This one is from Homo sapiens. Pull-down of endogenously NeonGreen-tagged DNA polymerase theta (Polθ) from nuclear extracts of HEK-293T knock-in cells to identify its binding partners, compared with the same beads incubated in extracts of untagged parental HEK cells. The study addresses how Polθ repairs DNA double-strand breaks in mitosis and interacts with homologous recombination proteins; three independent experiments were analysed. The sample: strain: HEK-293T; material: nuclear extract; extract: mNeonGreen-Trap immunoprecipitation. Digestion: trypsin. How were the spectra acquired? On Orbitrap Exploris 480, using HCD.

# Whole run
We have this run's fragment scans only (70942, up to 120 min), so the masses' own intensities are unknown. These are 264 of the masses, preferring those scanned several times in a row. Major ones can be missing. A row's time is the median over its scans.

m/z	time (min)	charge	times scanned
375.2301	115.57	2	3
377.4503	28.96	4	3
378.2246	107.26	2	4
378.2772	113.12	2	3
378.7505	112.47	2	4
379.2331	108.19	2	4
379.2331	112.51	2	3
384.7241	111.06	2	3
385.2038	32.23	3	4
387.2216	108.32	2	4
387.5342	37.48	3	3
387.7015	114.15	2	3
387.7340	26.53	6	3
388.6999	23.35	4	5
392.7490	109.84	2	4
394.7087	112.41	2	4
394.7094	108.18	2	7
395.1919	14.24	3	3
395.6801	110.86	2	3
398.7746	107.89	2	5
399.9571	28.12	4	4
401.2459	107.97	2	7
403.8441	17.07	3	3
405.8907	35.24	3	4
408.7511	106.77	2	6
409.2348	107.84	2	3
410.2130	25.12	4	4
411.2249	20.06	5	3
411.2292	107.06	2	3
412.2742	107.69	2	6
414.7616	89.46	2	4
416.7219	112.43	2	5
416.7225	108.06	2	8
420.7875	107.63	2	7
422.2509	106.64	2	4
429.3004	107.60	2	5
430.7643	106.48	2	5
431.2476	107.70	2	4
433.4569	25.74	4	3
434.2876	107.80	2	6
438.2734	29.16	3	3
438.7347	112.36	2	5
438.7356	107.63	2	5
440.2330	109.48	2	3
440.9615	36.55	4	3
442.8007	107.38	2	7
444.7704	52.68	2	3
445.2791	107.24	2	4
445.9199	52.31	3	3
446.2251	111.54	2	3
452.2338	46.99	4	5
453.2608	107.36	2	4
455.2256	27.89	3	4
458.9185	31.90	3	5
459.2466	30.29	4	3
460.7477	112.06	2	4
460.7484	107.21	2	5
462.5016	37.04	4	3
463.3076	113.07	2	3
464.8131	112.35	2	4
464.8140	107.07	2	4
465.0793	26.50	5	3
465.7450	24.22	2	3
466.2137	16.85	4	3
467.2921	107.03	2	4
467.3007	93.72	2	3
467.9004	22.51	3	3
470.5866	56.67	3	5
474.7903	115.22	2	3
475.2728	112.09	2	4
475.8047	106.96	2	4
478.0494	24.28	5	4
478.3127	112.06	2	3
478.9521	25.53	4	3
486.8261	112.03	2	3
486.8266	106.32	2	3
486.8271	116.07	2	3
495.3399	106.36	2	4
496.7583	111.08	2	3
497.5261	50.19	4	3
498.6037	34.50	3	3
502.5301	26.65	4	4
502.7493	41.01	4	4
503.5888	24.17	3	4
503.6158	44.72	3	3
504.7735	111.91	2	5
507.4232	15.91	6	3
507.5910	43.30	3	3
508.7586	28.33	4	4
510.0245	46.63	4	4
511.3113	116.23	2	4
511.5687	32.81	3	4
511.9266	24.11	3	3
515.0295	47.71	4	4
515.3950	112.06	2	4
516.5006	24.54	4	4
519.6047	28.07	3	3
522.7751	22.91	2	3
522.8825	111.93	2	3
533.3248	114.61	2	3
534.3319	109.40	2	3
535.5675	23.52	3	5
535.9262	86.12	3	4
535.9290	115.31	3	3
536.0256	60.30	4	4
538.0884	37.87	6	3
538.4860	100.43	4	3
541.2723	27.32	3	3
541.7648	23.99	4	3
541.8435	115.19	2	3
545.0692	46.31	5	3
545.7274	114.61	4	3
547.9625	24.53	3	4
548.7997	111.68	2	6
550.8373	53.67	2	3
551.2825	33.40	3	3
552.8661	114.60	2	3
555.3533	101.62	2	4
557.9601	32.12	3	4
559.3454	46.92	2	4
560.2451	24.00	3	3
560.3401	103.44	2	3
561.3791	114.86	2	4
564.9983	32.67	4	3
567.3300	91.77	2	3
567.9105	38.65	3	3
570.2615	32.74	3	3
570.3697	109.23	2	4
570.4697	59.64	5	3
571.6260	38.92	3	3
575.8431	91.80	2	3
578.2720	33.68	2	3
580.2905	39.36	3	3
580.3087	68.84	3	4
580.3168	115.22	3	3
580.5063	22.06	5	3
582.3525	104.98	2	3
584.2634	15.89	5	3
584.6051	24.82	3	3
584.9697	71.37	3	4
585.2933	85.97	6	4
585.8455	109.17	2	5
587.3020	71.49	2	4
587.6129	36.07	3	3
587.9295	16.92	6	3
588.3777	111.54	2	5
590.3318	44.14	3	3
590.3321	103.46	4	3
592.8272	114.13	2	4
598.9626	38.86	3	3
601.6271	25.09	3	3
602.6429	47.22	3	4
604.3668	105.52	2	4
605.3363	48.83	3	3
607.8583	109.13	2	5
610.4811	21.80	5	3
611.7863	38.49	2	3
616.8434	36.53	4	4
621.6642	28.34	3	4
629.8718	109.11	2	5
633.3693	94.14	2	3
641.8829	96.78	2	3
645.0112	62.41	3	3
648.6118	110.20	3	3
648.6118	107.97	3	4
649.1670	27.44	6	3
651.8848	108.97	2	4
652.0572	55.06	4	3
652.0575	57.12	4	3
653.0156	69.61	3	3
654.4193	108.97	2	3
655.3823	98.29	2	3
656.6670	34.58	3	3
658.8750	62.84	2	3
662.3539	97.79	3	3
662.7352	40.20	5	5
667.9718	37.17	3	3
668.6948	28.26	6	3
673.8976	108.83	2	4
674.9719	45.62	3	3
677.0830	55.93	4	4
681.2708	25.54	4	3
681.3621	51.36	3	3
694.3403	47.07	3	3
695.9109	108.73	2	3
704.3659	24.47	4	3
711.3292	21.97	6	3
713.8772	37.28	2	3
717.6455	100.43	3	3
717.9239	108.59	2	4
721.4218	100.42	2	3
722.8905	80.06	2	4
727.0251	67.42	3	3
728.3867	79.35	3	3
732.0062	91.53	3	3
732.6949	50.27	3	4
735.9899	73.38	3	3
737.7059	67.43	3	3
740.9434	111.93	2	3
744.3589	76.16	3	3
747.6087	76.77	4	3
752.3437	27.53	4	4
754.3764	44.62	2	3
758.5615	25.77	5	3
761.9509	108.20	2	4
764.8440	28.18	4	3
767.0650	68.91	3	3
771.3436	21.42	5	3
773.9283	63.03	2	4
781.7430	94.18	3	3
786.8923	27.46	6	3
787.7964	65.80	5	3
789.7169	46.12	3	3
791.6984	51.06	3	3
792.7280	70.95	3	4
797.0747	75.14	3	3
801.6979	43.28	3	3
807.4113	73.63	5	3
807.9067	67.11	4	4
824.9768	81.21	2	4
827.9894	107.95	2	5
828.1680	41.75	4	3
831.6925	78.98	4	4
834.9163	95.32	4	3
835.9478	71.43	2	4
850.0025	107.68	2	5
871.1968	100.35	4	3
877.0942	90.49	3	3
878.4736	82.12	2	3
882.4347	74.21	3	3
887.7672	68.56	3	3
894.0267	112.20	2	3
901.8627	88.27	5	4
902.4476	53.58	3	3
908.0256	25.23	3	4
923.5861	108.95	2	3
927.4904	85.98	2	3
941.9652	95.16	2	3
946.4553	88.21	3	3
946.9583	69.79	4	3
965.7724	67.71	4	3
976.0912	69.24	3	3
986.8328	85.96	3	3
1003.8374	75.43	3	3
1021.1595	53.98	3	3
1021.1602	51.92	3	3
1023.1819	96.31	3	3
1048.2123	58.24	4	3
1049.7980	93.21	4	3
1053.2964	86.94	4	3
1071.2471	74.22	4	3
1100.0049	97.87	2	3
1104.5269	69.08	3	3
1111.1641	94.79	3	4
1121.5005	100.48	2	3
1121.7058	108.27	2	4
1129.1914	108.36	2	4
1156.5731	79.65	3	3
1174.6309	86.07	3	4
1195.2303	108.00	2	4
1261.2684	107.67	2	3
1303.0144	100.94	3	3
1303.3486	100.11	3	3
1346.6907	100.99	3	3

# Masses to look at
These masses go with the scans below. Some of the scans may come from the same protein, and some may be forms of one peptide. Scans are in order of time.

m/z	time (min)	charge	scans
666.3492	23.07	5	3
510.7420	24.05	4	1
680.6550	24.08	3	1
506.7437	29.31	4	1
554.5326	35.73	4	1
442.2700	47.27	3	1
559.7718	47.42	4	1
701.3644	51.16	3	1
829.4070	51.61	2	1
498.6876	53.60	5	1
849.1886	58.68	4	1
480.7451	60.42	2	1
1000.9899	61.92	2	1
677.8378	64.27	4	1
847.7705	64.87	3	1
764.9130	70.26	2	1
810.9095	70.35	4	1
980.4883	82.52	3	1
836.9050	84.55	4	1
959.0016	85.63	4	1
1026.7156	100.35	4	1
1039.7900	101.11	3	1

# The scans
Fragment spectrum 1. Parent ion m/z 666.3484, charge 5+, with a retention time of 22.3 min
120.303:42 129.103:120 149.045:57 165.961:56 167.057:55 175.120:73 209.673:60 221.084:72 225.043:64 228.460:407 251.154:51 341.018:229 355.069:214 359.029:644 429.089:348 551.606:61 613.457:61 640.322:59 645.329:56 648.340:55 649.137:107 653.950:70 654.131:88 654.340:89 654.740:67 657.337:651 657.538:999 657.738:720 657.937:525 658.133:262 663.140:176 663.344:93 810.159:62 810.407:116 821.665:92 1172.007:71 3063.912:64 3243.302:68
Annotation: no ion series assigned
Possible identities: no reliable match

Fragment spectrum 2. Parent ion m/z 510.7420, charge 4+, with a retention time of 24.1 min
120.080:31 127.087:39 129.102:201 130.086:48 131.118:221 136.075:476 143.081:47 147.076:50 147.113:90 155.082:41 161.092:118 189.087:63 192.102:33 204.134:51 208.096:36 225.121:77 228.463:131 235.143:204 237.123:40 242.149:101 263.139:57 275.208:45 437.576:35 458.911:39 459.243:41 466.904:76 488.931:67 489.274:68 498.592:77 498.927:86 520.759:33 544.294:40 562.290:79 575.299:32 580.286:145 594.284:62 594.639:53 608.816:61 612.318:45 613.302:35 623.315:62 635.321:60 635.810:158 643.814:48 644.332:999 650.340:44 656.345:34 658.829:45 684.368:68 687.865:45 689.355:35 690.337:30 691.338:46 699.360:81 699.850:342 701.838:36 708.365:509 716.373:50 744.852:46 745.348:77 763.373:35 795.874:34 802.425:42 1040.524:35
Annotation:
* 120.080 = imm. F
* 129.102 = y1-H2O+
* 130.086 = y1-NH3+
* 136.075 = imm. Y
* 147.113 = y1+
* 235.143 = a2+
* 263.139 = b2+
* 275.208 = y2+
* 520.759 = y8++
* 594.284 = y9++
* 643.814 = y10++
* 656.345 = y5-NH3+
* 744.852 = y12++
* 745.348 = y12++ M+1
* 802.425 = y6+
* 1040.524 = y8+
Possible identities:
- VYTSTSDVM[+15.9949]THENFHKK: 99%

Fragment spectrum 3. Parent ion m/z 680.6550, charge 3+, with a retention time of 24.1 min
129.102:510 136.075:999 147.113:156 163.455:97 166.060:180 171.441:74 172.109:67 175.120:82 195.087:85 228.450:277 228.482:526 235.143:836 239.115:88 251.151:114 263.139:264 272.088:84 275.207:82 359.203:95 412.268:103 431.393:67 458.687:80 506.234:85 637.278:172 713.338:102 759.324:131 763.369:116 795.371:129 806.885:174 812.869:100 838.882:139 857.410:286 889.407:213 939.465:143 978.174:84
Same neutral mass as scan 2, at another charge and at about the same time. Shared peaks include scan 2's b2+, y1+ and y2+.
Annotation:
* 129.102 = y1-H2O+
* 136.075 = imm. Y
* 147.113 = y1+
* 235.143 = a2+
* 239.115 = int. TH
* 263.139 = b2+
* 275.207 = y2+
* 412.268 = y3+
* 763.369 = y13-CH4SO++
* 795.371 = y13++
* 806.885 = y14-CH4SO++
* 838.882 = y14++
* 857.410 = y15-CH4SO++
* 889.407 = y15++
* 939.465 = y7+
Possible identities:
- VYTSTSDVM[+15.9949]THENFHKK: 90%

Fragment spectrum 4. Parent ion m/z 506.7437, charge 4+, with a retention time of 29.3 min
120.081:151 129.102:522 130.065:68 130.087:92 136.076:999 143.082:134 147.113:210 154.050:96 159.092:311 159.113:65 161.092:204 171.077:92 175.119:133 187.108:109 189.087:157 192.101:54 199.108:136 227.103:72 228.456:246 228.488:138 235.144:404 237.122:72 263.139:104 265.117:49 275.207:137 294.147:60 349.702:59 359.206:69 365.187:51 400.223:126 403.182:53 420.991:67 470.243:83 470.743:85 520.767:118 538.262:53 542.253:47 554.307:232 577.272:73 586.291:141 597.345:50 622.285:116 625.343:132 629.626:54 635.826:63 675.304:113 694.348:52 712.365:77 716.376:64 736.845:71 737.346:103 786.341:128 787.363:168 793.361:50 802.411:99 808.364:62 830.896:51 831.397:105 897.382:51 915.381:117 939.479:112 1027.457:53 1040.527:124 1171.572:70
Against scan 2, this peptide measures about 15.99 Da lighter. The peaks in common include that scan's b2+, y1+, y2+, y6+, y8+ and y8++. Shifted by that mass, divided by the ion's charge: scan 2's y9++ to 586.291, y10++ to 635.826, y12++ to 736.845.
Annotation:
* 120.081 = imm. F
* 129.102 = y1-H2O+
* 130.087 = y1-NH3+
* 136.076 = imm. Y
* 147.113 = y1+
* 161.092 = int. TS-CO
* 171.077 = int. TS-H2O
* 189.087 = int. TS
* 235.144 = a2+
* 237.122 = int. YT-CO
* 263.139 = b2+
* 265.117 = int. YT
* 275.207 = y2+
* 403.182 = int. TSDV
* 470.243 = y7++
* 470.743 = y7++ M+1
* 520.767 = y8++
* 577.272 = y9-H2O++
* 586.291 = y9++
* 635.826 = y10++
* 736.845 = y12++
* 737.346 = y12++ M+1
* 787.363 = y13++
* 802.411 = y6+
* 830.896 = y14++
* 939.479 = y7+
* 1040.527 = y8+
* 1171.572 = y9+
Possible identities:
- VYTSTSDVMTHENFHKK: 99%

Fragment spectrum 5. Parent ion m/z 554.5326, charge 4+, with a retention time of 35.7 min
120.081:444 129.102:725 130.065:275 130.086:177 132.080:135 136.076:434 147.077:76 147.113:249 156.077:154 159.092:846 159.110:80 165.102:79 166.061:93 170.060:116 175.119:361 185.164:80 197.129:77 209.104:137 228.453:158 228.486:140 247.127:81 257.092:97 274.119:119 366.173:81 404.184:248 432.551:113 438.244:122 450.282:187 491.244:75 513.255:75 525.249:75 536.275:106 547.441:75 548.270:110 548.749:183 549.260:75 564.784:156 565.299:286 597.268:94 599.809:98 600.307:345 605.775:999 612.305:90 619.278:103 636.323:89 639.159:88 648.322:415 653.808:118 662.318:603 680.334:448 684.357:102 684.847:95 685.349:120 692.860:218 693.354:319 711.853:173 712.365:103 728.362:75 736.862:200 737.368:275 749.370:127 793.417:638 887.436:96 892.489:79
Annotation:
* 120.081 = imm. F
* 175.119 = y1+
* 209.104 = b2+
* 366.173 = b9+++
* 404.184 = b10+++
* 450.282 = y3+
* 491.244 = b8++
* 548.749 = b9++
* 565.299 = y4+
* 597.268 = b10-NH3++
* 605.775 = b10++
* 653.808 = b11-NH3++
* 662.318 = b11++
* 680.334 = y5+
* 693.354 = y17+++
* 711.853 = b12++
* 793.417 = y6+
* 892.489 = y7+
Possible identities:
- HAQHHDRVDNLVLDDFKR: 99%

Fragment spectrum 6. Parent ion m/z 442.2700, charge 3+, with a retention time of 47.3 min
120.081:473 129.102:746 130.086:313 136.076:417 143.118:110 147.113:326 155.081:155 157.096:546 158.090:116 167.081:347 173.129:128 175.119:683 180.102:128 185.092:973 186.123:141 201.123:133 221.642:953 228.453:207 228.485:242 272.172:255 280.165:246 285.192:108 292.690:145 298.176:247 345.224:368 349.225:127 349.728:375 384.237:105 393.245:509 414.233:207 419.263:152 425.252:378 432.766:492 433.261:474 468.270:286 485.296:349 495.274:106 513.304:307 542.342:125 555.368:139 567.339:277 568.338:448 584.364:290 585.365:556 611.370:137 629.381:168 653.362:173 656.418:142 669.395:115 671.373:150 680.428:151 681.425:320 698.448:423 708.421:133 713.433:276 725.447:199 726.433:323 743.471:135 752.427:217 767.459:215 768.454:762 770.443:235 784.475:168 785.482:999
Annotation:
* 129.102 = a2+
* 157.096 = b2+
* 158.090 = y1-NH3+
* 175.119 = y1+
* 221.642 = y4++
* 285.192 = b3+
* 298.176 = b6-NH3++
* 345.224 = y3+
* 414.233 = b4+
* 425.252 = y4-NH3+
* 433.261 = b9-H2O++
* 513.304 = b5+
* 555.368 = y5+
* 567.339 = b12-NH3++
* 656.418 = y6+
* 669.395 = b7+
* 713.433 = y7+
* 752.427 = b8-H2O+
* 770.443 = b8+
Possible identities:
- VGKEVVGTLPGLR: 99%

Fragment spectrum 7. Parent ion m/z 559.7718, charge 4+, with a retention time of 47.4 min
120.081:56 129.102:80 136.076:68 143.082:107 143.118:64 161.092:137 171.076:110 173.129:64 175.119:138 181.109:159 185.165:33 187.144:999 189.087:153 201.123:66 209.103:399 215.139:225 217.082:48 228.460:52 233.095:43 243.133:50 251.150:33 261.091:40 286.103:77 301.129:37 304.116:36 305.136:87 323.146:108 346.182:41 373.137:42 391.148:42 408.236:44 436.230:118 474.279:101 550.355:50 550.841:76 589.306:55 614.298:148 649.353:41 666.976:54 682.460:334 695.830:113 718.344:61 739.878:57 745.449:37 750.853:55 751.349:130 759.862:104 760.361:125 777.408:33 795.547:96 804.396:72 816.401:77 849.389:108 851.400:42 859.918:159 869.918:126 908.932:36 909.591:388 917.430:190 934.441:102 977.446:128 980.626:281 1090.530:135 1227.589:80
Annotation:
* 136.076 = imm. Y
* 161.092 = int. ST-CO
* 171.076 = int. ST-H2O
* 173.129 = int. LS-CO
* 175.119 = y1+
* 187.144 = a2+
* 189.087 = int. ST
* 201.123 = int. LS
* 215.139 = b2+
* 217.082 = int. TD
* 233.095 = int. ME-CO
* 251.150 = int. HL
* 261.091 = int. ME
* 286.103 = int. STD-H2O
* 301.129 = int. YH
* 304.116 = int. STD
* 346.182 = y3+
* 391.148 = int. STDS
* 474.279 = y4+
* 589.306 = y5+
* 614.298 = y10++
* 695.830 = y11++
* 718.344 = y6+
* 751.349 = b13-NH3++
* 759.862 = b13++
* 760.361 = b13++ M+1
* 816.401 = y13++
* 849.389 = y7+
* 851.400 = y14-NH3++
* 859.918 = y14++
* 917.430 = y15++
* 977.446 = y8+
* 1090.530 = y9+
* 1227.589 = y10+
Possible identities:
- TLSTDSIQYHLQMEDKNGR: 99%

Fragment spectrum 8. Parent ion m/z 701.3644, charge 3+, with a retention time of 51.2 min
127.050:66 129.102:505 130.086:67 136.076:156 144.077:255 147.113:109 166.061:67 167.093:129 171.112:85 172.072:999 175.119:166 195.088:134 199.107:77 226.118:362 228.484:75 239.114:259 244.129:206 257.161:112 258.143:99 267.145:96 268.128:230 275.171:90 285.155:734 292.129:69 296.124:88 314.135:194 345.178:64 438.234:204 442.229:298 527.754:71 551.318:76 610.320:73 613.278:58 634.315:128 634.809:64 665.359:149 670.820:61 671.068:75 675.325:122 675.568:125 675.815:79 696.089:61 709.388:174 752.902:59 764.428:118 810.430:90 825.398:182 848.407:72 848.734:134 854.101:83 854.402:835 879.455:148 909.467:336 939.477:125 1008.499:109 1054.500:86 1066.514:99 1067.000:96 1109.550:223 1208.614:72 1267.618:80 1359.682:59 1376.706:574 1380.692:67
Annotation:
* 129.102 = y1-H2O+
* 130.086 = y1-NH3+
* 136.076 = imm. Y
* 144.077 = a2+
* 147.113 = y1+
* 171.112 = int. GL
* 172.072 = b2+
* 199.107 = int. PT
* 244.129 = int. DK
* 257.161 = a3+
* 258.143 = y2-NH3+
* 267.145 = b3-H2O+
* 268.128 = b3-NH3+
* 275.171 = y2+
* 285.155 = b3+
* 292.129 = int. YQ
* 296.124 = int. PTD-H2O
* 314.135 = int. PTD
* 345.178 = int. TDK
* 438.234 = y3+
* 442.229 = int. PTDK
* 551.318 = y4+
* 610.320 = int. PTDKPA
* 613.278 = int. PAVTED
* 665.359 = y5+
* 752.902 = y13++
* 764.428 = y6+
* 879.455 = y7+
* 909.467 = y16++
* 1008.499 = y8+
* 1109.550 = y9+
* 1208.614 = y10+
* 1359.682 = y12-NH3+
* 1376.706 = y12+
Possible identities:
- NGLPTDKPAVTEDVNIYQK: 99%

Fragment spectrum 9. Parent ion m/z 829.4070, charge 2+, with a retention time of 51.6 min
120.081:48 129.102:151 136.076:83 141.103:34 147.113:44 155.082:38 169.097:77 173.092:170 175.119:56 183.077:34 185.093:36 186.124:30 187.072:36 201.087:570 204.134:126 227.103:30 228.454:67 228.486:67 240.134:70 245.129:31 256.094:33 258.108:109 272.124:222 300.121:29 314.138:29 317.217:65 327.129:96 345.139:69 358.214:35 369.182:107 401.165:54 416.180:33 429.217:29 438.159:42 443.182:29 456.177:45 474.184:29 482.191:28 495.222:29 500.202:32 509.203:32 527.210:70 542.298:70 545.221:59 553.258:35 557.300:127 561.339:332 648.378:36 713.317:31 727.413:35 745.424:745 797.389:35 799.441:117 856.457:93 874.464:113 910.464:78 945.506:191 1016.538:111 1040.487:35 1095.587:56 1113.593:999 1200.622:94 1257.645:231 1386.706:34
Annotation:
* 120.081 = imm. F
* 129.102 = y1-H2O+
* 141.103 = int. PA-CO
* 147.113 = y1+
* 169.097 = int. PA
* 173.092 = a2+
* 183.077 = b2-H2O+
* 185.093 = int. SP
* 186.124 = y2-H2O+
* 187.072 = int. EG
* 201.087 = b2+
* 204.134 = y2+
* 227.103 = int. EP
* 240.134 = int. PAA
* 245.129 = int. PF
* 258.108 = int. AEG
* 272.124 = b3+
* 317.217 = y3+
* 345.139 = int. AEGS
* 358.214 = int. PFL
* 401.165 = b4+
* 429.217 = y8-NH3++
* 527.210 = b6-H2O+
* 542.298 = int. PSPFL
* 545.221 = b6+
* 553.258 = int. PAAEPS
* 557.300 = y11++
* 561.339 = y5+
* 648.378 = y6+
* 713.317 = b8+
* 727.413 = y7-H2O+
* 745.424 = y7+
* 856.457 = y8-H2O+
* 874.464 = y8+
* 945.506 = y9+
* 1016.538 = y10+
* 1095.587 = y11-H2O+
* 1113.593 = y11+
* 1200.622 = y12+
* 1257.645 = y13+
* 1386.706 = y14+
Possible identities:
- AEAEGSPAAEPSPFLGK: 99%

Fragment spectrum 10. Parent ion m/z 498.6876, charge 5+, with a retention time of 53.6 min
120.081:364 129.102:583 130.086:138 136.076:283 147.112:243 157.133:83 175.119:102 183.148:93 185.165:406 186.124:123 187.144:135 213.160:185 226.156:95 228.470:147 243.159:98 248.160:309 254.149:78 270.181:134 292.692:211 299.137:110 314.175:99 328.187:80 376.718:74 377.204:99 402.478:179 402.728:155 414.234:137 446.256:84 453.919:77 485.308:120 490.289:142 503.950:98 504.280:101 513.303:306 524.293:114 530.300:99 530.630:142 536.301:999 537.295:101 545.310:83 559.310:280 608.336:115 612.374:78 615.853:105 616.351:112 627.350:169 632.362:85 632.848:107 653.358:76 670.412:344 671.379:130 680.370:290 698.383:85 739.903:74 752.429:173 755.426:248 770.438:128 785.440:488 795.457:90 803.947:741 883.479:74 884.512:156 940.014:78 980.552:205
Relative to scan 6, this peptide measures about 1164.61 Da heavier. The peaks in common include that scan's b4+, b5+ and b8+. Moved by the same mass, divided by the ion's charge: scan 6's y4++ to 803.947 (y15++ here).
Annotation:
* 129.102 = a2+
* 130.086 = y1-NH3+
* 147.112 = y1+
* 186.124 = int. GK
* 248.160 = y2+
* 314.175 = y5++
* 328.187 = int. EVV
* 376.718 = b8-H2O++
* 377.204 = y3+
* 414.234 = b4+
* 485.308 = a5+
* 490.289 = y4+
* 503.950 = y14+++
* 504.280 = y14+++ M+1
* 513.303 = b5+
* 536.301 = y15+++
* 612.374 = b6+
* 627.350 = y5+
* 680.370 = y6-H2O+
* 698.383 = y6+
* 752.429 = b8-H2O+
* 755.426 = y14++
* 770.438 = b8+
* 803.947 = y15++
* 980.552 = y19-NH3++
Possible identities:
- VGKEVVGTLPGLRLPSSTAHLETK: 99%

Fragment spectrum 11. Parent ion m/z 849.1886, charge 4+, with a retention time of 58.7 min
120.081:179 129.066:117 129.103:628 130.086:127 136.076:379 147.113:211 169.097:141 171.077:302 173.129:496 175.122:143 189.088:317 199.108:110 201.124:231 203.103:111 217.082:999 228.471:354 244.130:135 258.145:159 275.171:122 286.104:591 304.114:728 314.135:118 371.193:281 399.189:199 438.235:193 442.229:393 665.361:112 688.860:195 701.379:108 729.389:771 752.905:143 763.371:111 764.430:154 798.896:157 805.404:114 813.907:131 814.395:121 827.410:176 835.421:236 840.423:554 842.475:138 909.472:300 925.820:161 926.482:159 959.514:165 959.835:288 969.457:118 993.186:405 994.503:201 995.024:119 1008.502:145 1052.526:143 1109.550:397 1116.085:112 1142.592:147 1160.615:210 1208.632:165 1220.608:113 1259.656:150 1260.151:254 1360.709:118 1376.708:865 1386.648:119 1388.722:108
Compared with scan 8, this peptide measures about 1291.65 Da heavier. Recurring here: that scan's y3+, y5+, y6+, y8+, y9+, y12+, y13++ and y16++.
Annotation:
* 129.103 = y1-H2O+
* 130.086 = y1-NH3+
* 136.076 = imm. Y
* 147.113 = y1+
* 169.097 = int. PA
* 173.129 = int. SI-CO
* 189.088 = a2+
* 199.108 = int. PT
* 201.124 = int. SI
* 203.103 = int. TT
* 217.082 = b2+
* 244.130 = int. KN[+0.9840]
* 258.145 = y2-NH3+
* 275.171 = y2+
* 286.104 = b3-H2O+
* 304.114 = b3+
* 314.135 = int. PTD
* 399.189 = b4-H2O+
* 438.235 = y3+
* 442.229 = int. PTDK
* 665.361 = y5+
* 688.860 = y12++
* 752.905 = y13++
* 764.430 = y6+
* 909.472 = y16++
* 925.820 = y26+++
* 993.186 = y28+++
* 1008.502 = y8+
* 1109.550 = y9+
* 1116.085 = y20++
* 1259.656 = y23++
* 1260.151 = y23++ M+1
* 1376.708 = y12+
Possible identities:
- TDSITTGTVSTVKN[+0.9840]GLPTDKPAVTEDVNIYQK: 85%

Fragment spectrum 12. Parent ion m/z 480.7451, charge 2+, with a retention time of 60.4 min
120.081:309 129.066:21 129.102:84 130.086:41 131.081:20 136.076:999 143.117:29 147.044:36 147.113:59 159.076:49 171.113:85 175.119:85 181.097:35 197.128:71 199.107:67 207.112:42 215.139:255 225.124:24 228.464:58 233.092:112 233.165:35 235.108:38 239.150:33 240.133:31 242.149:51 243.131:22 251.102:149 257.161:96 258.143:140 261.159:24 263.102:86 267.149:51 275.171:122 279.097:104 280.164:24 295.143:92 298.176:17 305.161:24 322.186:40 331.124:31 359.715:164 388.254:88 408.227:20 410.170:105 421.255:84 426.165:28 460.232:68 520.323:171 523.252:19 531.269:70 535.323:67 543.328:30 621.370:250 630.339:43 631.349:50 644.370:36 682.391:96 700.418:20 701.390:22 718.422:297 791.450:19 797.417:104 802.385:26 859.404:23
Annotation:
* 120.081 = imm. F
* 129.102 = y1-H2O+
* 130.086 = y1-NH3+
* 136.076 = imm. Y
* 147.113 = y1+
* 233.165 = int. FI-CO
* 235.108 = int. DF-CO
* 242.149 = int. IQ
* 251.102 = a2+
* 257.161 = y2-H2O+
* 258.143 = y2-NH3+
* 261.159 = int. FI
* 263.102 = int. DF
* 267.149 = int. FF-CO
* 275.171 = y2+
* 279.097 = b2+
* 295.143 = int. FF
* 388.254 = y3+
* 408.227 = int. FFI
* 410.170 = int. DFF
* 426.165 = b3+
* 523.252 = int. DFFI
* 535.323 = y4+
* 682.391 = y5+
* 797.417 = y6+
Possible identities:
- YDFFIQK: 99%
Further peaks fit a co-eluting peptide: ELPTVVFR (2+), giving y1+ 175.119, y2+ 322.186, y3+ 421.255, y4+ 520.323, y5+ 621.370, y6+ 718.422

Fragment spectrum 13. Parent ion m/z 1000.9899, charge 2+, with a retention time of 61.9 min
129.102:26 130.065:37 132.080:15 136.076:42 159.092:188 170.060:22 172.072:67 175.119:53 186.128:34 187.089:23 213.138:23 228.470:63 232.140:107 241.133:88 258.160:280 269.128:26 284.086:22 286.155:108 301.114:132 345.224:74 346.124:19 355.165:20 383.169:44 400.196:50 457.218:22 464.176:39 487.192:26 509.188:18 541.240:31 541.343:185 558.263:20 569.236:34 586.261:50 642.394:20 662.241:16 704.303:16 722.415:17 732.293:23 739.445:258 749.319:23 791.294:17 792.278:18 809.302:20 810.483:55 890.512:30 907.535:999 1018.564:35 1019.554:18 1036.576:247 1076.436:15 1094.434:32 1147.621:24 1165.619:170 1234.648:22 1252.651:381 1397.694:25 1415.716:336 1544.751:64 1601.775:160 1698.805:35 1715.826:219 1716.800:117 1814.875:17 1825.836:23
Annotation:
* 136.076 = imm. Y
* 159.092 = imm. W
* 172.072 = int. NG
* 175.119 = y1+
* 232.140 = y2+
* 258.160 = a2+
* 286.155 = b2+
* 301.114 = int. NGE
* 345.224 = y3+
* 346.124 = int. SEE
* 383.169 = b3-NH3+
* 400.196 = b3+
* 457.218 = b4+
* 464.176 = int. NGEY
* 509.188 = int. EYSE
* 541.343 = y5+
* 558.263 = a5+
* 569.236 = b5-NH3+
* 586.261 = b5+
* 642.394 = y6+
* 722.415 = y7-NH3+
* 732.293 = b6-NH3+
* 739.445 = y7+
* 749.319 = b6+
* 810.483 = y8+
* 890.512 = y9-NH3+
* 907.535 = y9+
* 1018.564 = y10-H2O+
* 1019.554 = y10-NH3+
* 1036.576 = y10+
* 1076.436 = b9-H2O+
* 1094.434 = b9+
* 1165.619 = y11+
* 1234.648 = y12-H2O+
* 1252.651 = y12+
* 1397.694 = y13-H2O+
* 1415.716 = y13+
* 1544.751 = y14+
* 1601.775 = y15+
* 1698.805 = y16-NH3+
* 1715.826 = y16+
* 1814.875 = y17+
Possible identities:
- WVNGEYSEEPAPTPVLGR: 99%

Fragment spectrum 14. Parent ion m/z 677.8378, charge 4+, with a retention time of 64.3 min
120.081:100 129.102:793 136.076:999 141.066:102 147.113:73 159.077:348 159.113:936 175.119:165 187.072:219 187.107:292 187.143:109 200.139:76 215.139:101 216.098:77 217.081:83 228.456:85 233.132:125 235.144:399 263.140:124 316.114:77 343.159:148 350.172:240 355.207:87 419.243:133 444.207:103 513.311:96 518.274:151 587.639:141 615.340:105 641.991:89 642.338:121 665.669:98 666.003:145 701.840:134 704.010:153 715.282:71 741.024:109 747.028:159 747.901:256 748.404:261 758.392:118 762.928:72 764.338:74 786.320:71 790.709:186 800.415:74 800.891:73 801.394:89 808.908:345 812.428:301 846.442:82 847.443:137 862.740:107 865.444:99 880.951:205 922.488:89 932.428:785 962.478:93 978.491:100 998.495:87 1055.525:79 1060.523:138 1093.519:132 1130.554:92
Annotation:
* 129.102 = y1-H2O+
* 136.076 = imm. Y
* 147.113 = y1+
* 159.077 = int. GE-CO
* 159.113 = a2+
* 187.072 = int. GE
* 187.107 = b2+
* 187.143 = int. IT-CO
* 200.139 = y2-H2O+
* 215.139 = int. IT
* 216.098 = int. TN
* 235.144 = int. VY-CO
* 263.140 = int. VY
* 316.114 = int. GEE
* 343.159 = int. LND
* 350.172 = b3+
* 355.207 = y3+
* 444.207 = int. TLND
* 518.274 = y4+
* 701.840 = y12++
* 715.282 = int. PAMDYH
* 758.392 = y13++
* 764.338 = b7+
* 808.908 = y14++
* 865.444 = y15++
* 922.488 = y16++
* 932.428 = y8+
* 1060.523 = y9+
* 1093.519 = y19-NH3++
* 1130.554 = y20++
Possible identities:
- SVYVGEETNITLNDLKPAMDYHAK: 99%

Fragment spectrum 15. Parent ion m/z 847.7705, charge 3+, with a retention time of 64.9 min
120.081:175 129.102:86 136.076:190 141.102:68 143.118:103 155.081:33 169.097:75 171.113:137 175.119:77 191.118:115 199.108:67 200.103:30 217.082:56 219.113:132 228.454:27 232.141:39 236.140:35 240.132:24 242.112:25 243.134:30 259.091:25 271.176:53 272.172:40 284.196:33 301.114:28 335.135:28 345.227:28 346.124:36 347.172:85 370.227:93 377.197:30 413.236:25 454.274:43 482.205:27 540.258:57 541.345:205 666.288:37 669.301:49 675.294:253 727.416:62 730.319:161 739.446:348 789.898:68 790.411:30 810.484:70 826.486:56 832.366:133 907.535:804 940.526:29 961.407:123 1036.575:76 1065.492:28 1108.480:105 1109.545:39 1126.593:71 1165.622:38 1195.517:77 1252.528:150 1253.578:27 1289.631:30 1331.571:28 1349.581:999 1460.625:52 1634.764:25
Relative to scan 13, the neutral mass is about 540.32 Da heavier. Shared peaks include scan 13's y2+, y3+, y5+, y7+, y8+, y9+, y10+ and y11+. Moved by the same mass: scan 13's b2+ to 826.486 (b7+ here), b3+ to 940.526 (b8+ here), b5+ to 1126.593 (b10+ here), b6+ to 1289.631 (b11+ here), b9+ to 1634.764 (b14+ here).
Annotation:
* 136.076 = imm. Y
* 141.102 = int. PA-CO
* 143.118 = a2+
* 169.097 = int. PA
* 171.113 = b2+
* 175.119 = y1+
* 199.108 = int. PT
* 217.082 = int. SE
* 232.141 = y2+
* 243.134 = int. IE
* 259.091 = int. EE
* 271.176 = b5++
* 284.196 = b3+
* 301.114 = int. NGE
* 345.227 = y3+
* 346.124 = int. SEE
* 370.227 = y7++
* 413.236 = b4+
* 454.274 = y9++
* 541.345 = y5+
* 727.416 = b6+
* 739.446 = y7+
* 810.484 = y8+
* 826.486 = b7+
* 907.535 = y9+
* 940.526 = b8+
* 1036.575 = y10+
* 1109.545 = b10-NH3+
* 1126.593 = b10+
* 1165.622 = y11+
* 1289.631 = b11+
* 1634.764 = b14+
Possible identities:
- AVIEKWVNGEYSEEPAPTPVLGR: 99%
Further peaks fit a co-eluting peptide: FAQPGSFEYEYAMR (2+), giving b2+ 219.113, b3+ 347.172, y3+ 377.197, y4+ 540.258, y5+ 669.301, y6+ 832.366, y7+ 961.407, y8+ 1108.480, y9+ 1195.517, y10+ 1252.528, y11+ 1349.581

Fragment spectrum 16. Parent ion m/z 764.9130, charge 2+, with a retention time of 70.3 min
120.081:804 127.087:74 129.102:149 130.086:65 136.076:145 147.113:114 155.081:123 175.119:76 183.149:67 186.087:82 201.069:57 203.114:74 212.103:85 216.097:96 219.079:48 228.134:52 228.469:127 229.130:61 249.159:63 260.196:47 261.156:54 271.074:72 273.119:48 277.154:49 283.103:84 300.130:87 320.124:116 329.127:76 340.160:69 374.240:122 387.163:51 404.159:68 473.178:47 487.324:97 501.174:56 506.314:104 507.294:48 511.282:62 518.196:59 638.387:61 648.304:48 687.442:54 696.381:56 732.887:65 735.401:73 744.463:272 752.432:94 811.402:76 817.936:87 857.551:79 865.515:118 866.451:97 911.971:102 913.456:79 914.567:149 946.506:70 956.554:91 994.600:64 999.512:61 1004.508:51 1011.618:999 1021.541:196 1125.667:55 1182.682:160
Annotation:
* 129.102 = y1-H2O+
* 130.086 = y1-NH3+
* 147.113 = y1+
* 201.069 = b2-H2O+
* 219.079 = b2+
* 228.134 = int. GLG
* 260.196 = y2+
* 273.119 = int. SQG
* 300.130 = int. QGN
* 329.127 = b3-H2O+
* 374.240 = y3+
* 387.163 = int. SQGN
* 404.159 = b4+
* 487.324 = y4+
* 501.174 = b5-NH3+
* 506.314 = y10++
* 687.442 = y6+
* 744.463 = y7+
* 857.551 = y8+
* 914.567 = y9+
* 994.600 = y10-NH3+
* 1011.618 = y10+
* 1125.667 = y11+
* 1182.682 = y12+
Possible identities:
- MSQGNPGLGSLLNIK: 99%
Further peaks fit a co-eluting peptide: GDFFPPERPQQLPHGLGGIGMGLGPGGQPIDANHLNK (5+), giving y2+ 261.156, b3+ 320.124, y6+ 696.381, y7+ 811.402, y9+ 1021.541

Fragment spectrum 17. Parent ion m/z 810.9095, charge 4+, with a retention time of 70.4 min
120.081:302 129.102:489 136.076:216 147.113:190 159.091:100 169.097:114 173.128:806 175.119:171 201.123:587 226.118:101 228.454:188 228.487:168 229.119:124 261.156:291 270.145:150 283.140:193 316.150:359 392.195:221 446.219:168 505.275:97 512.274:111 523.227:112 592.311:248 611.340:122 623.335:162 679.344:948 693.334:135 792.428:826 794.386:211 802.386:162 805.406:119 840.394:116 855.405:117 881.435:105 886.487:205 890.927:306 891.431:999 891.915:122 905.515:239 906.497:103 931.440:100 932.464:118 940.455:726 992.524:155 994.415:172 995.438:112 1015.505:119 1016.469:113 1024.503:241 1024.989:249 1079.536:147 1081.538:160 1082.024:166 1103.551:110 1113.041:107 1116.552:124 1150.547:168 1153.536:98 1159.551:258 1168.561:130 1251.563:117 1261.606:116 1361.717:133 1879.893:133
Annotation:
* 129.102 = y1-H2O+
* 147.113 = y1+
* 169.097 = int. PA
* 173.128 = a2+
* 201.123 = b2+
* 229.119 = int. LD
* 261.156 = y2+
* 283.140 = int. PAN
* 316.150 = b3+
* 392.195 = y3+
* 505.275 = y4+
* 512.274 = b5-H2O+
* 592.311 = y5+
* 611.340 = b6-H2O+
* 679.344 = y6+
* 792.428 = y7+
* 855.405 = b16++
* 886.487 = b8+
* 890.927 = b17++
* 905.515 = y8+
* 931.440 = b18-H2O++
* 940.455 = b18++
* 1015.505 = b20-H2O++
* 1024.503 = b20++
* 1159.551 = b23-H2O++
* 1168.561 = b23++
* 1361.717 = y13+
* 1879.893 = b18+
Possible identities:
- SLDLTVKEPSNESN[+0.9840]GHAVPANSSLLSSLMNK: 80%
- SLDLTVKEPSN[+0.9840]ESNGHAVPANSSLLSSLMNK: 15%
The site of the modification is ambiguous.

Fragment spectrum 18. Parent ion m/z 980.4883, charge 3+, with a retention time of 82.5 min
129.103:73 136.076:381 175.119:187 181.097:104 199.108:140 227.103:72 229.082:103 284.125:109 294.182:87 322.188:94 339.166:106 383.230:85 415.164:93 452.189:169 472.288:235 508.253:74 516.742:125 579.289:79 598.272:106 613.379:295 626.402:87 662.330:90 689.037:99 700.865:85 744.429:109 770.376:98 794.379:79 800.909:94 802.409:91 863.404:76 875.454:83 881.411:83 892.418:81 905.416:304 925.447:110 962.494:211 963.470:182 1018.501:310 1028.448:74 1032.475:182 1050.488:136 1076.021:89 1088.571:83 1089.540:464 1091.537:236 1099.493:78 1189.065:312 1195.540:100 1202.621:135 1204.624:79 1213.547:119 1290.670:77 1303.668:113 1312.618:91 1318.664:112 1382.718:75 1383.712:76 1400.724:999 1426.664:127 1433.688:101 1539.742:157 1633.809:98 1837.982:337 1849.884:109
Annotation:
* 136.076 = imm. Y
* 175.119 = y1+
* 181.097 = int. PT-H2O
* 199.108 = int. PT
* 383.230 = int. PTIA
* 452.189 = b4+
* 472.288 = y4+
* 516.742 = b10-H2O++
* 598.272 = b11-H2O++
* 662.330 = b6+
* 700.865 = y13++
* 770.376 = b14++
* 802.409 = y7+
* 892.418 = b8+
* 905.416 = y8+
* 1018.501 = y9+
* 1032.475 = b10-H2O+
* 1050.488 = b10+
* 1089.540 = y10+
* 1195.540 = b11-H2O+
* 1202.621 = y11+
* 1213.547 = b11+
* 1303.668 = y12+
* 1312.618 = b12+
* 1382.718 = y13-H2O+
* 1383.712 = y13-H2O+ M+1
* 1400.724 = y13+
* 1426.664 = b13+
* 1539.742 = b14+
Possible identities:
- ADHQPLTEASYVNLPTIALCNTDSPLR: 99%
Further peaks fit a co-eluting peptide: ALHGEATNSM[+15.9949]ASDNQPEGMISESLDNLESMMPNKVR (4+), giving b3+ 322.188, b5+ 508.253, b6+ 579.289, y5+ 613.379, b8+ 794.379, b9+ 881.411, y8+ 962.494, b10+ 1028.448, y9+ 1091.537, b11+ 1099.493, y10+ 1204.624, y11+ 1318.664, y12+ 1433.688, y14+ 1633.809, y16+ 1849.884

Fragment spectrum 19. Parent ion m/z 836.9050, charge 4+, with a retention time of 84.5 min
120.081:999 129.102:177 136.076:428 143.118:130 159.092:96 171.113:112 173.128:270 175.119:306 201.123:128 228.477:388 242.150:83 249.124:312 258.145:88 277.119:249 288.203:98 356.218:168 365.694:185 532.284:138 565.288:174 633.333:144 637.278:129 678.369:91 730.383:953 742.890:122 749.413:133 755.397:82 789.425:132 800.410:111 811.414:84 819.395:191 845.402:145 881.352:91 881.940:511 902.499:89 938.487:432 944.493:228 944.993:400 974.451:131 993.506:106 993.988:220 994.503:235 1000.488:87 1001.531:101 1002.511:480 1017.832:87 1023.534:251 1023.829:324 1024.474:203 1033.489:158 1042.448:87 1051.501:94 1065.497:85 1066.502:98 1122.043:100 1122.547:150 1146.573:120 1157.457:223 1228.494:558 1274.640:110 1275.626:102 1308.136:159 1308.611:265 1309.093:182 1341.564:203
Annotation:
* 120.081 = imm. F
* 136.076 = imm. Y
* 175.119 = y1+
* 242.150 = int. IQ
* 249.124 = a2+
* 277.119 = b2+
* 365.694 = y7++
* 532.284 = y5+
* 633.333 = y6+
* 730.383 = y7+
* 742.890 = y13++
* 800.410 = y14++
* 845.402 = y8+
* 881.940 = y15++
* 938.487 = y16++
* 974.451 = y9+
* 993.506 = y17-H2O++
* 993.988 = y17-NH3++
* 1002.511 = y17++
* 1065.497 = b17++
* 1066.502 = y27+++
* 1122.043 = b18++
* 1122.547 = b18++ M+1
* 1157.457 = b9+
* 1228.494 = b10+
* 1341.564 = b11+
Possible identities:
- FEAMERYDDAIQLYDRILQEDPTNTAAR: 99%

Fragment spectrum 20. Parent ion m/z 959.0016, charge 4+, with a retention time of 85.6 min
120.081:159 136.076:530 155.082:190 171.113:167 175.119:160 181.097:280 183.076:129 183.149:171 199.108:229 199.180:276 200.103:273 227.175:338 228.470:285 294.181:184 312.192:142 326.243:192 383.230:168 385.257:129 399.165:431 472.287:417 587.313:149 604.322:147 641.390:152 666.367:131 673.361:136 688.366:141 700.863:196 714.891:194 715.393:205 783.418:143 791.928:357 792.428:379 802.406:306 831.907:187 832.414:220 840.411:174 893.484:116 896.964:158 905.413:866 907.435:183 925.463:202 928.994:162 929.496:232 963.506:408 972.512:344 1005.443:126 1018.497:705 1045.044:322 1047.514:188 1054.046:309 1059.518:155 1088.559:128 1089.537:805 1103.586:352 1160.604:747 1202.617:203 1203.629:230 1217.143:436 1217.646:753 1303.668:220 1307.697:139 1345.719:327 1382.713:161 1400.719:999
Compared with scan 18, this peptide measures about 893.53 Da heavier. The peaks in common include scan 18's y7+, y8+, y9+, y10+, y11+, y12+, y13+ and y13++. Shifted by that mass, divided by the ion's charge: that scan's b4+ to 1345.719 (b12+ here), b14++ to 1217.143 (b22++ here).
Annotation:
* 136.076 = imm. Y
* 171.113 = int. PT-CO
* 175.119 = y1+
* 181.097 = int. PT-H2O
* 199.108 = int. PT
* 199.180 = a2+
* 227.175 = b2+
* 294.181 = int. PLT-H2O
* 312.192 = int. PLT
* 326.243 = b3+
* 383.230 = int. PTIA
* 385.257 = y3+
* 472.287 = y4+
* 587.313 = y5+
* 641.390 = b6+
* 673.361 = b12++
* 688.366 = y6+
* 700.863 = y13++
* 802.406 = y7+
* 893.484 = b16++
* 905.413 = y8+
* 928.994 = b17++
* 929.496 = b17++ M+1
* 963.506 = b18-H2O++
* 972.512 = b18++
* 1018.497 = y9+
* 1045.044 = b19-H2O++
* 1054.046 = b19++
* 1089.537 = y10+
* 1103.586 = b20++
* 1160.604 = b21++
* 1202.617 = y11+
* 1203.629 = y11+ M+1
* 1217.143 = b22++
* 1217.646 = b22++ M+1
* 1303.668 = y12+
* 1345.719 = b12+
* 1382.713 = y13-H2O+
* 1400.719 = y13+
Possible identities:
- LLVVTDPRADHQPLTEASYVNLPTIALCNTDSPLR: 99%

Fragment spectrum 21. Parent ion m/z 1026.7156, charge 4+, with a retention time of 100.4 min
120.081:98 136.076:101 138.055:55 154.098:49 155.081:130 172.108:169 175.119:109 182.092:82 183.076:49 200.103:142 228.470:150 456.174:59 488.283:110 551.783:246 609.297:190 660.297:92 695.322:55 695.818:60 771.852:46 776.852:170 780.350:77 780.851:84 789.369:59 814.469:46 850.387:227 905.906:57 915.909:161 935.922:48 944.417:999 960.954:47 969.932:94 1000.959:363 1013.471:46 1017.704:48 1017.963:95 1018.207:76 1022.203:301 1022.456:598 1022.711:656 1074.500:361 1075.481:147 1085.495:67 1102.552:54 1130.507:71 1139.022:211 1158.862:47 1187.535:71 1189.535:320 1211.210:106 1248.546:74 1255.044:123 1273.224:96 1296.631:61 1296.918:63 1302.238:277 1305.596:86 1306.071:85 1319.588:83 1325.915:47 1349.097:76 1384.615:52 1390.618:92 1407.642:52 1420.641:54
Annotation:
* 120.081 = imm. F
* 136.076 = imm. Y
* 172.108 = a2+
* 175.119 = y1+
* 182.092 = b2-H2O+
* 183.076 = b2-NH3+
* 200.103 = b2+
* 456.174 = b5-NH3+
* 488.283 = y4+
* 551.783 = y9++
* 609.297 = y10++
* 660.297 = b13-NH3++
* 695.322 = b14-H2O++
* 695.818 = b14-NH3++
* 776.852 = y13++
* 789.369 = b16-H2O++
* 850.387 = y14++
* 905.906 = b18-NH3++
* 915.909 = y15++
* 944.417 = y16++
* 969.932 = b19-H2O++
* 1000.959 = y17++
* 1022.203 = p-H2O++++
* 1022.456 = p-NH3++++
* 1022.711 = p-NH3++++ M+1
* 1074.500 = y18++
* 1085.495 = b11-NH3+
* 1102.552 = y9+
* 1130.507 = y19-NH3++
* 1139.022 = y19++
* 1187.535 = y31+++
* 1189.535 = y20++
* 1211.210 = y32+++
* 1248.546 = b12-NH3+
* 1255.044 = y21++
* 1273.224 = y34+++
* 1302.238 = y35+++
* 1305.596 = y22++
* 1319.588 = b13-NH3+
* 1325.915 = y36+++
* 1349.097 = y23++
* 1384.615 = y24++
* 1390.618 = b14-NH3+
* 1407.642 = b14+
Possible identities:
- QASGEASSLRDYAASTMTEFLGMFGYDDQNTRDELAR: 99%

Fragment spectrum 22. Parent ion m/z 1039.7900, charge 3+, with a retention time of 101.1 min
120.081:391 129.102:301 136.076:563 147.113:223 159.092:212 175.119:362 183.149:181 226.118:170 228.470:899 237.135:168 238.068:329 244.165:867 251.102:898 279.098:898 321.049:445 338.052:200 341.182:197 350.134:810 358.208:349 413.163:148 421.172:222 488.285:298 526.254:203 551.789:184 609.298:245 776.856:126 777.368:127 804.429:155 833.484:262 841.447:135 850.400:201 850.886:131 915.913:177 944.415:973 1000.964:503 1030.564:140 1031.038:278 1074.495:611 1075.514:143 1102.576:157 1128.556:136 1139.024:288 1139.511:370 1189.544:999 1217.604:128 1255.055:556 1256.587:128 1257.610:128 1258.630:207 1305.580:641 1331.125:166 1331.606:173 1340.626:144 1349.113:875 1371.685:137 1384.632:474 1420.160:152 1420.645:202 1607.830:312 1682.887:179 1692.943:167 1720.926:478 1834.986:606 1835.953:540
Compared with scan 21, this peptide measures about 986.49 Da lighter. Recurring here: scan 21's y17++, y18++, y19++, y20++, y21++, y22++, y23++ and y24++.
Annotation:
* 120.081 = imm. F
* 136.076 = imm. Y
* 175.119 = y1+
* 251.102 = a2+
* 279.098 = b2+
* 350.134 = b3+
* 421.172 = b4+
* 488.285 = y4+
* 551.789 = y9++
* 609.298 = y10++
* 776.856 = y13++
* 850.400 = y14++
* 915.913 = y15++
* 944.415 = y16++
* 1000.964 = y17++
* 1074.495 = y18++
* 1102.576 = y9+
* 1139.024 = y19++
* 1189.544 = y20++
* 1217.604 = y10+
* 1255.055 = y21++
* 1305.580 = y22++
* 1349.113 = y23++
* 1384.632 = y24++
* 1420.160 = y25++
Possible identities:
- DYAASTMTEFLGMFGYDDQNTRDELAR: 99%

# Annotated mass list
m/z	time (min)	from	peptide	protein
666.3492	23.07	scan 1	unknown	-
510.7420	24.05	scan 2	VYTSTSDVM[+15.9949]THENFHKK	CASZ1
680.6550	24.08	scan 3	VYTSTSDVM[+15.9949]THENFHKK	CASZ1
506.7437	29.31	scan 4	VYTSTSDVMTHENFHKK	CASZ1
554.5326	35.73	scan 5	HAQHHDRVDNLVLDDFKR	CASZ1
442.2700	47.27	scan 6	VGKEVVGTLPGLR	CASZ1
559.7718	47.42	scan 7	TLSTDSIQYHLQMEDKNGR	FNDC3A
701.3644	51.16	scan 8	NGLPTDKPAVTEDVNIYQK	CASZ1
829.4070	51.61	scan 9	AEAEGSPAAEPSPFLGK	CASZ1
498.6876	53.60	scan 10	VGKEVVGTLPGLRLPSSTAHLETK	CASZ1
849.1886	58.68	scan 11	TDSITTGTVSTVKN[+0.9840]GLPTDKPAVTEDVNIYQK	CASZ1
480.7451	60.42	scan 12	YDFFIQK	CASZ1
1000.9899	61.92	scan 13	WVNGEYSEEPAPTPVLGR	CASZ1
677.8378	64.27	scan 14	SVYVGEETNITLNDLKPAMDYHAK	FNDC3A
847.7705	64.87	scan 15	AVIEKWVNGEYSEEPAPTPVLGR	CASZ1
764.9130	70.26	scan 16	MSQGNPGLGSLLNIK	CASZ1
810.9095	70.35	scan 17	SLDLTVKEPSNESN[+0.9840]GHAVPANSSLLSSLMNK (site uncertain)	CASZ1
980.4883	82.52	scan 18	ADHQPLTEASYVNLPTIALCNTDSPLR	RPSA (or a close relative)
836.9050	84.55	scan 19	FEAMERYDDAIQLYDRILQEDPTNTAAR	EMC2
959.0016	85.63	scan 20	LLVVTDPRADHQPLTEASYVNLPTIALCNTDSPLR	RPSA (or a close relative)
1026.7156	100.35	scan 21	QASGEASSLRDYAASTMTEFLGMFGYDDQNTRDELAR	CASZ1
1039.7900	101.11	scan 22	DYAASTMTEFLGMFGYDDQNTRDELAR	CASZ1

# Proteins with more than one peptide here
- Scans 2, 3, 4, 5, 6, 8, 9, 10, 11, 12, 13, 15, 16, 17, 21 and 22: 14 peptides of Zinc finger protein castor homolog 1 (CASZ1, Q86V15). These scans cover residues 86-108, 166-202, 265-288, 312-318, 435-466, 561-577, 930-992 and 1477-1494 of its 1759 residues.
- Scans 7 and 14: 2 peptides of Fibronectin type-III domain-containing protein 3A (FNDC3A, Q9Y2H6). These scans cover residues 323-346 and 978-996 of its 1198 residues.
- Scans 18 and 20: 2 peptides of Small ribosomal subunit protein uS2 (RPSA, P08865). These scans cover residues 121-155 of its 295 residues. Each could also come from a close relative.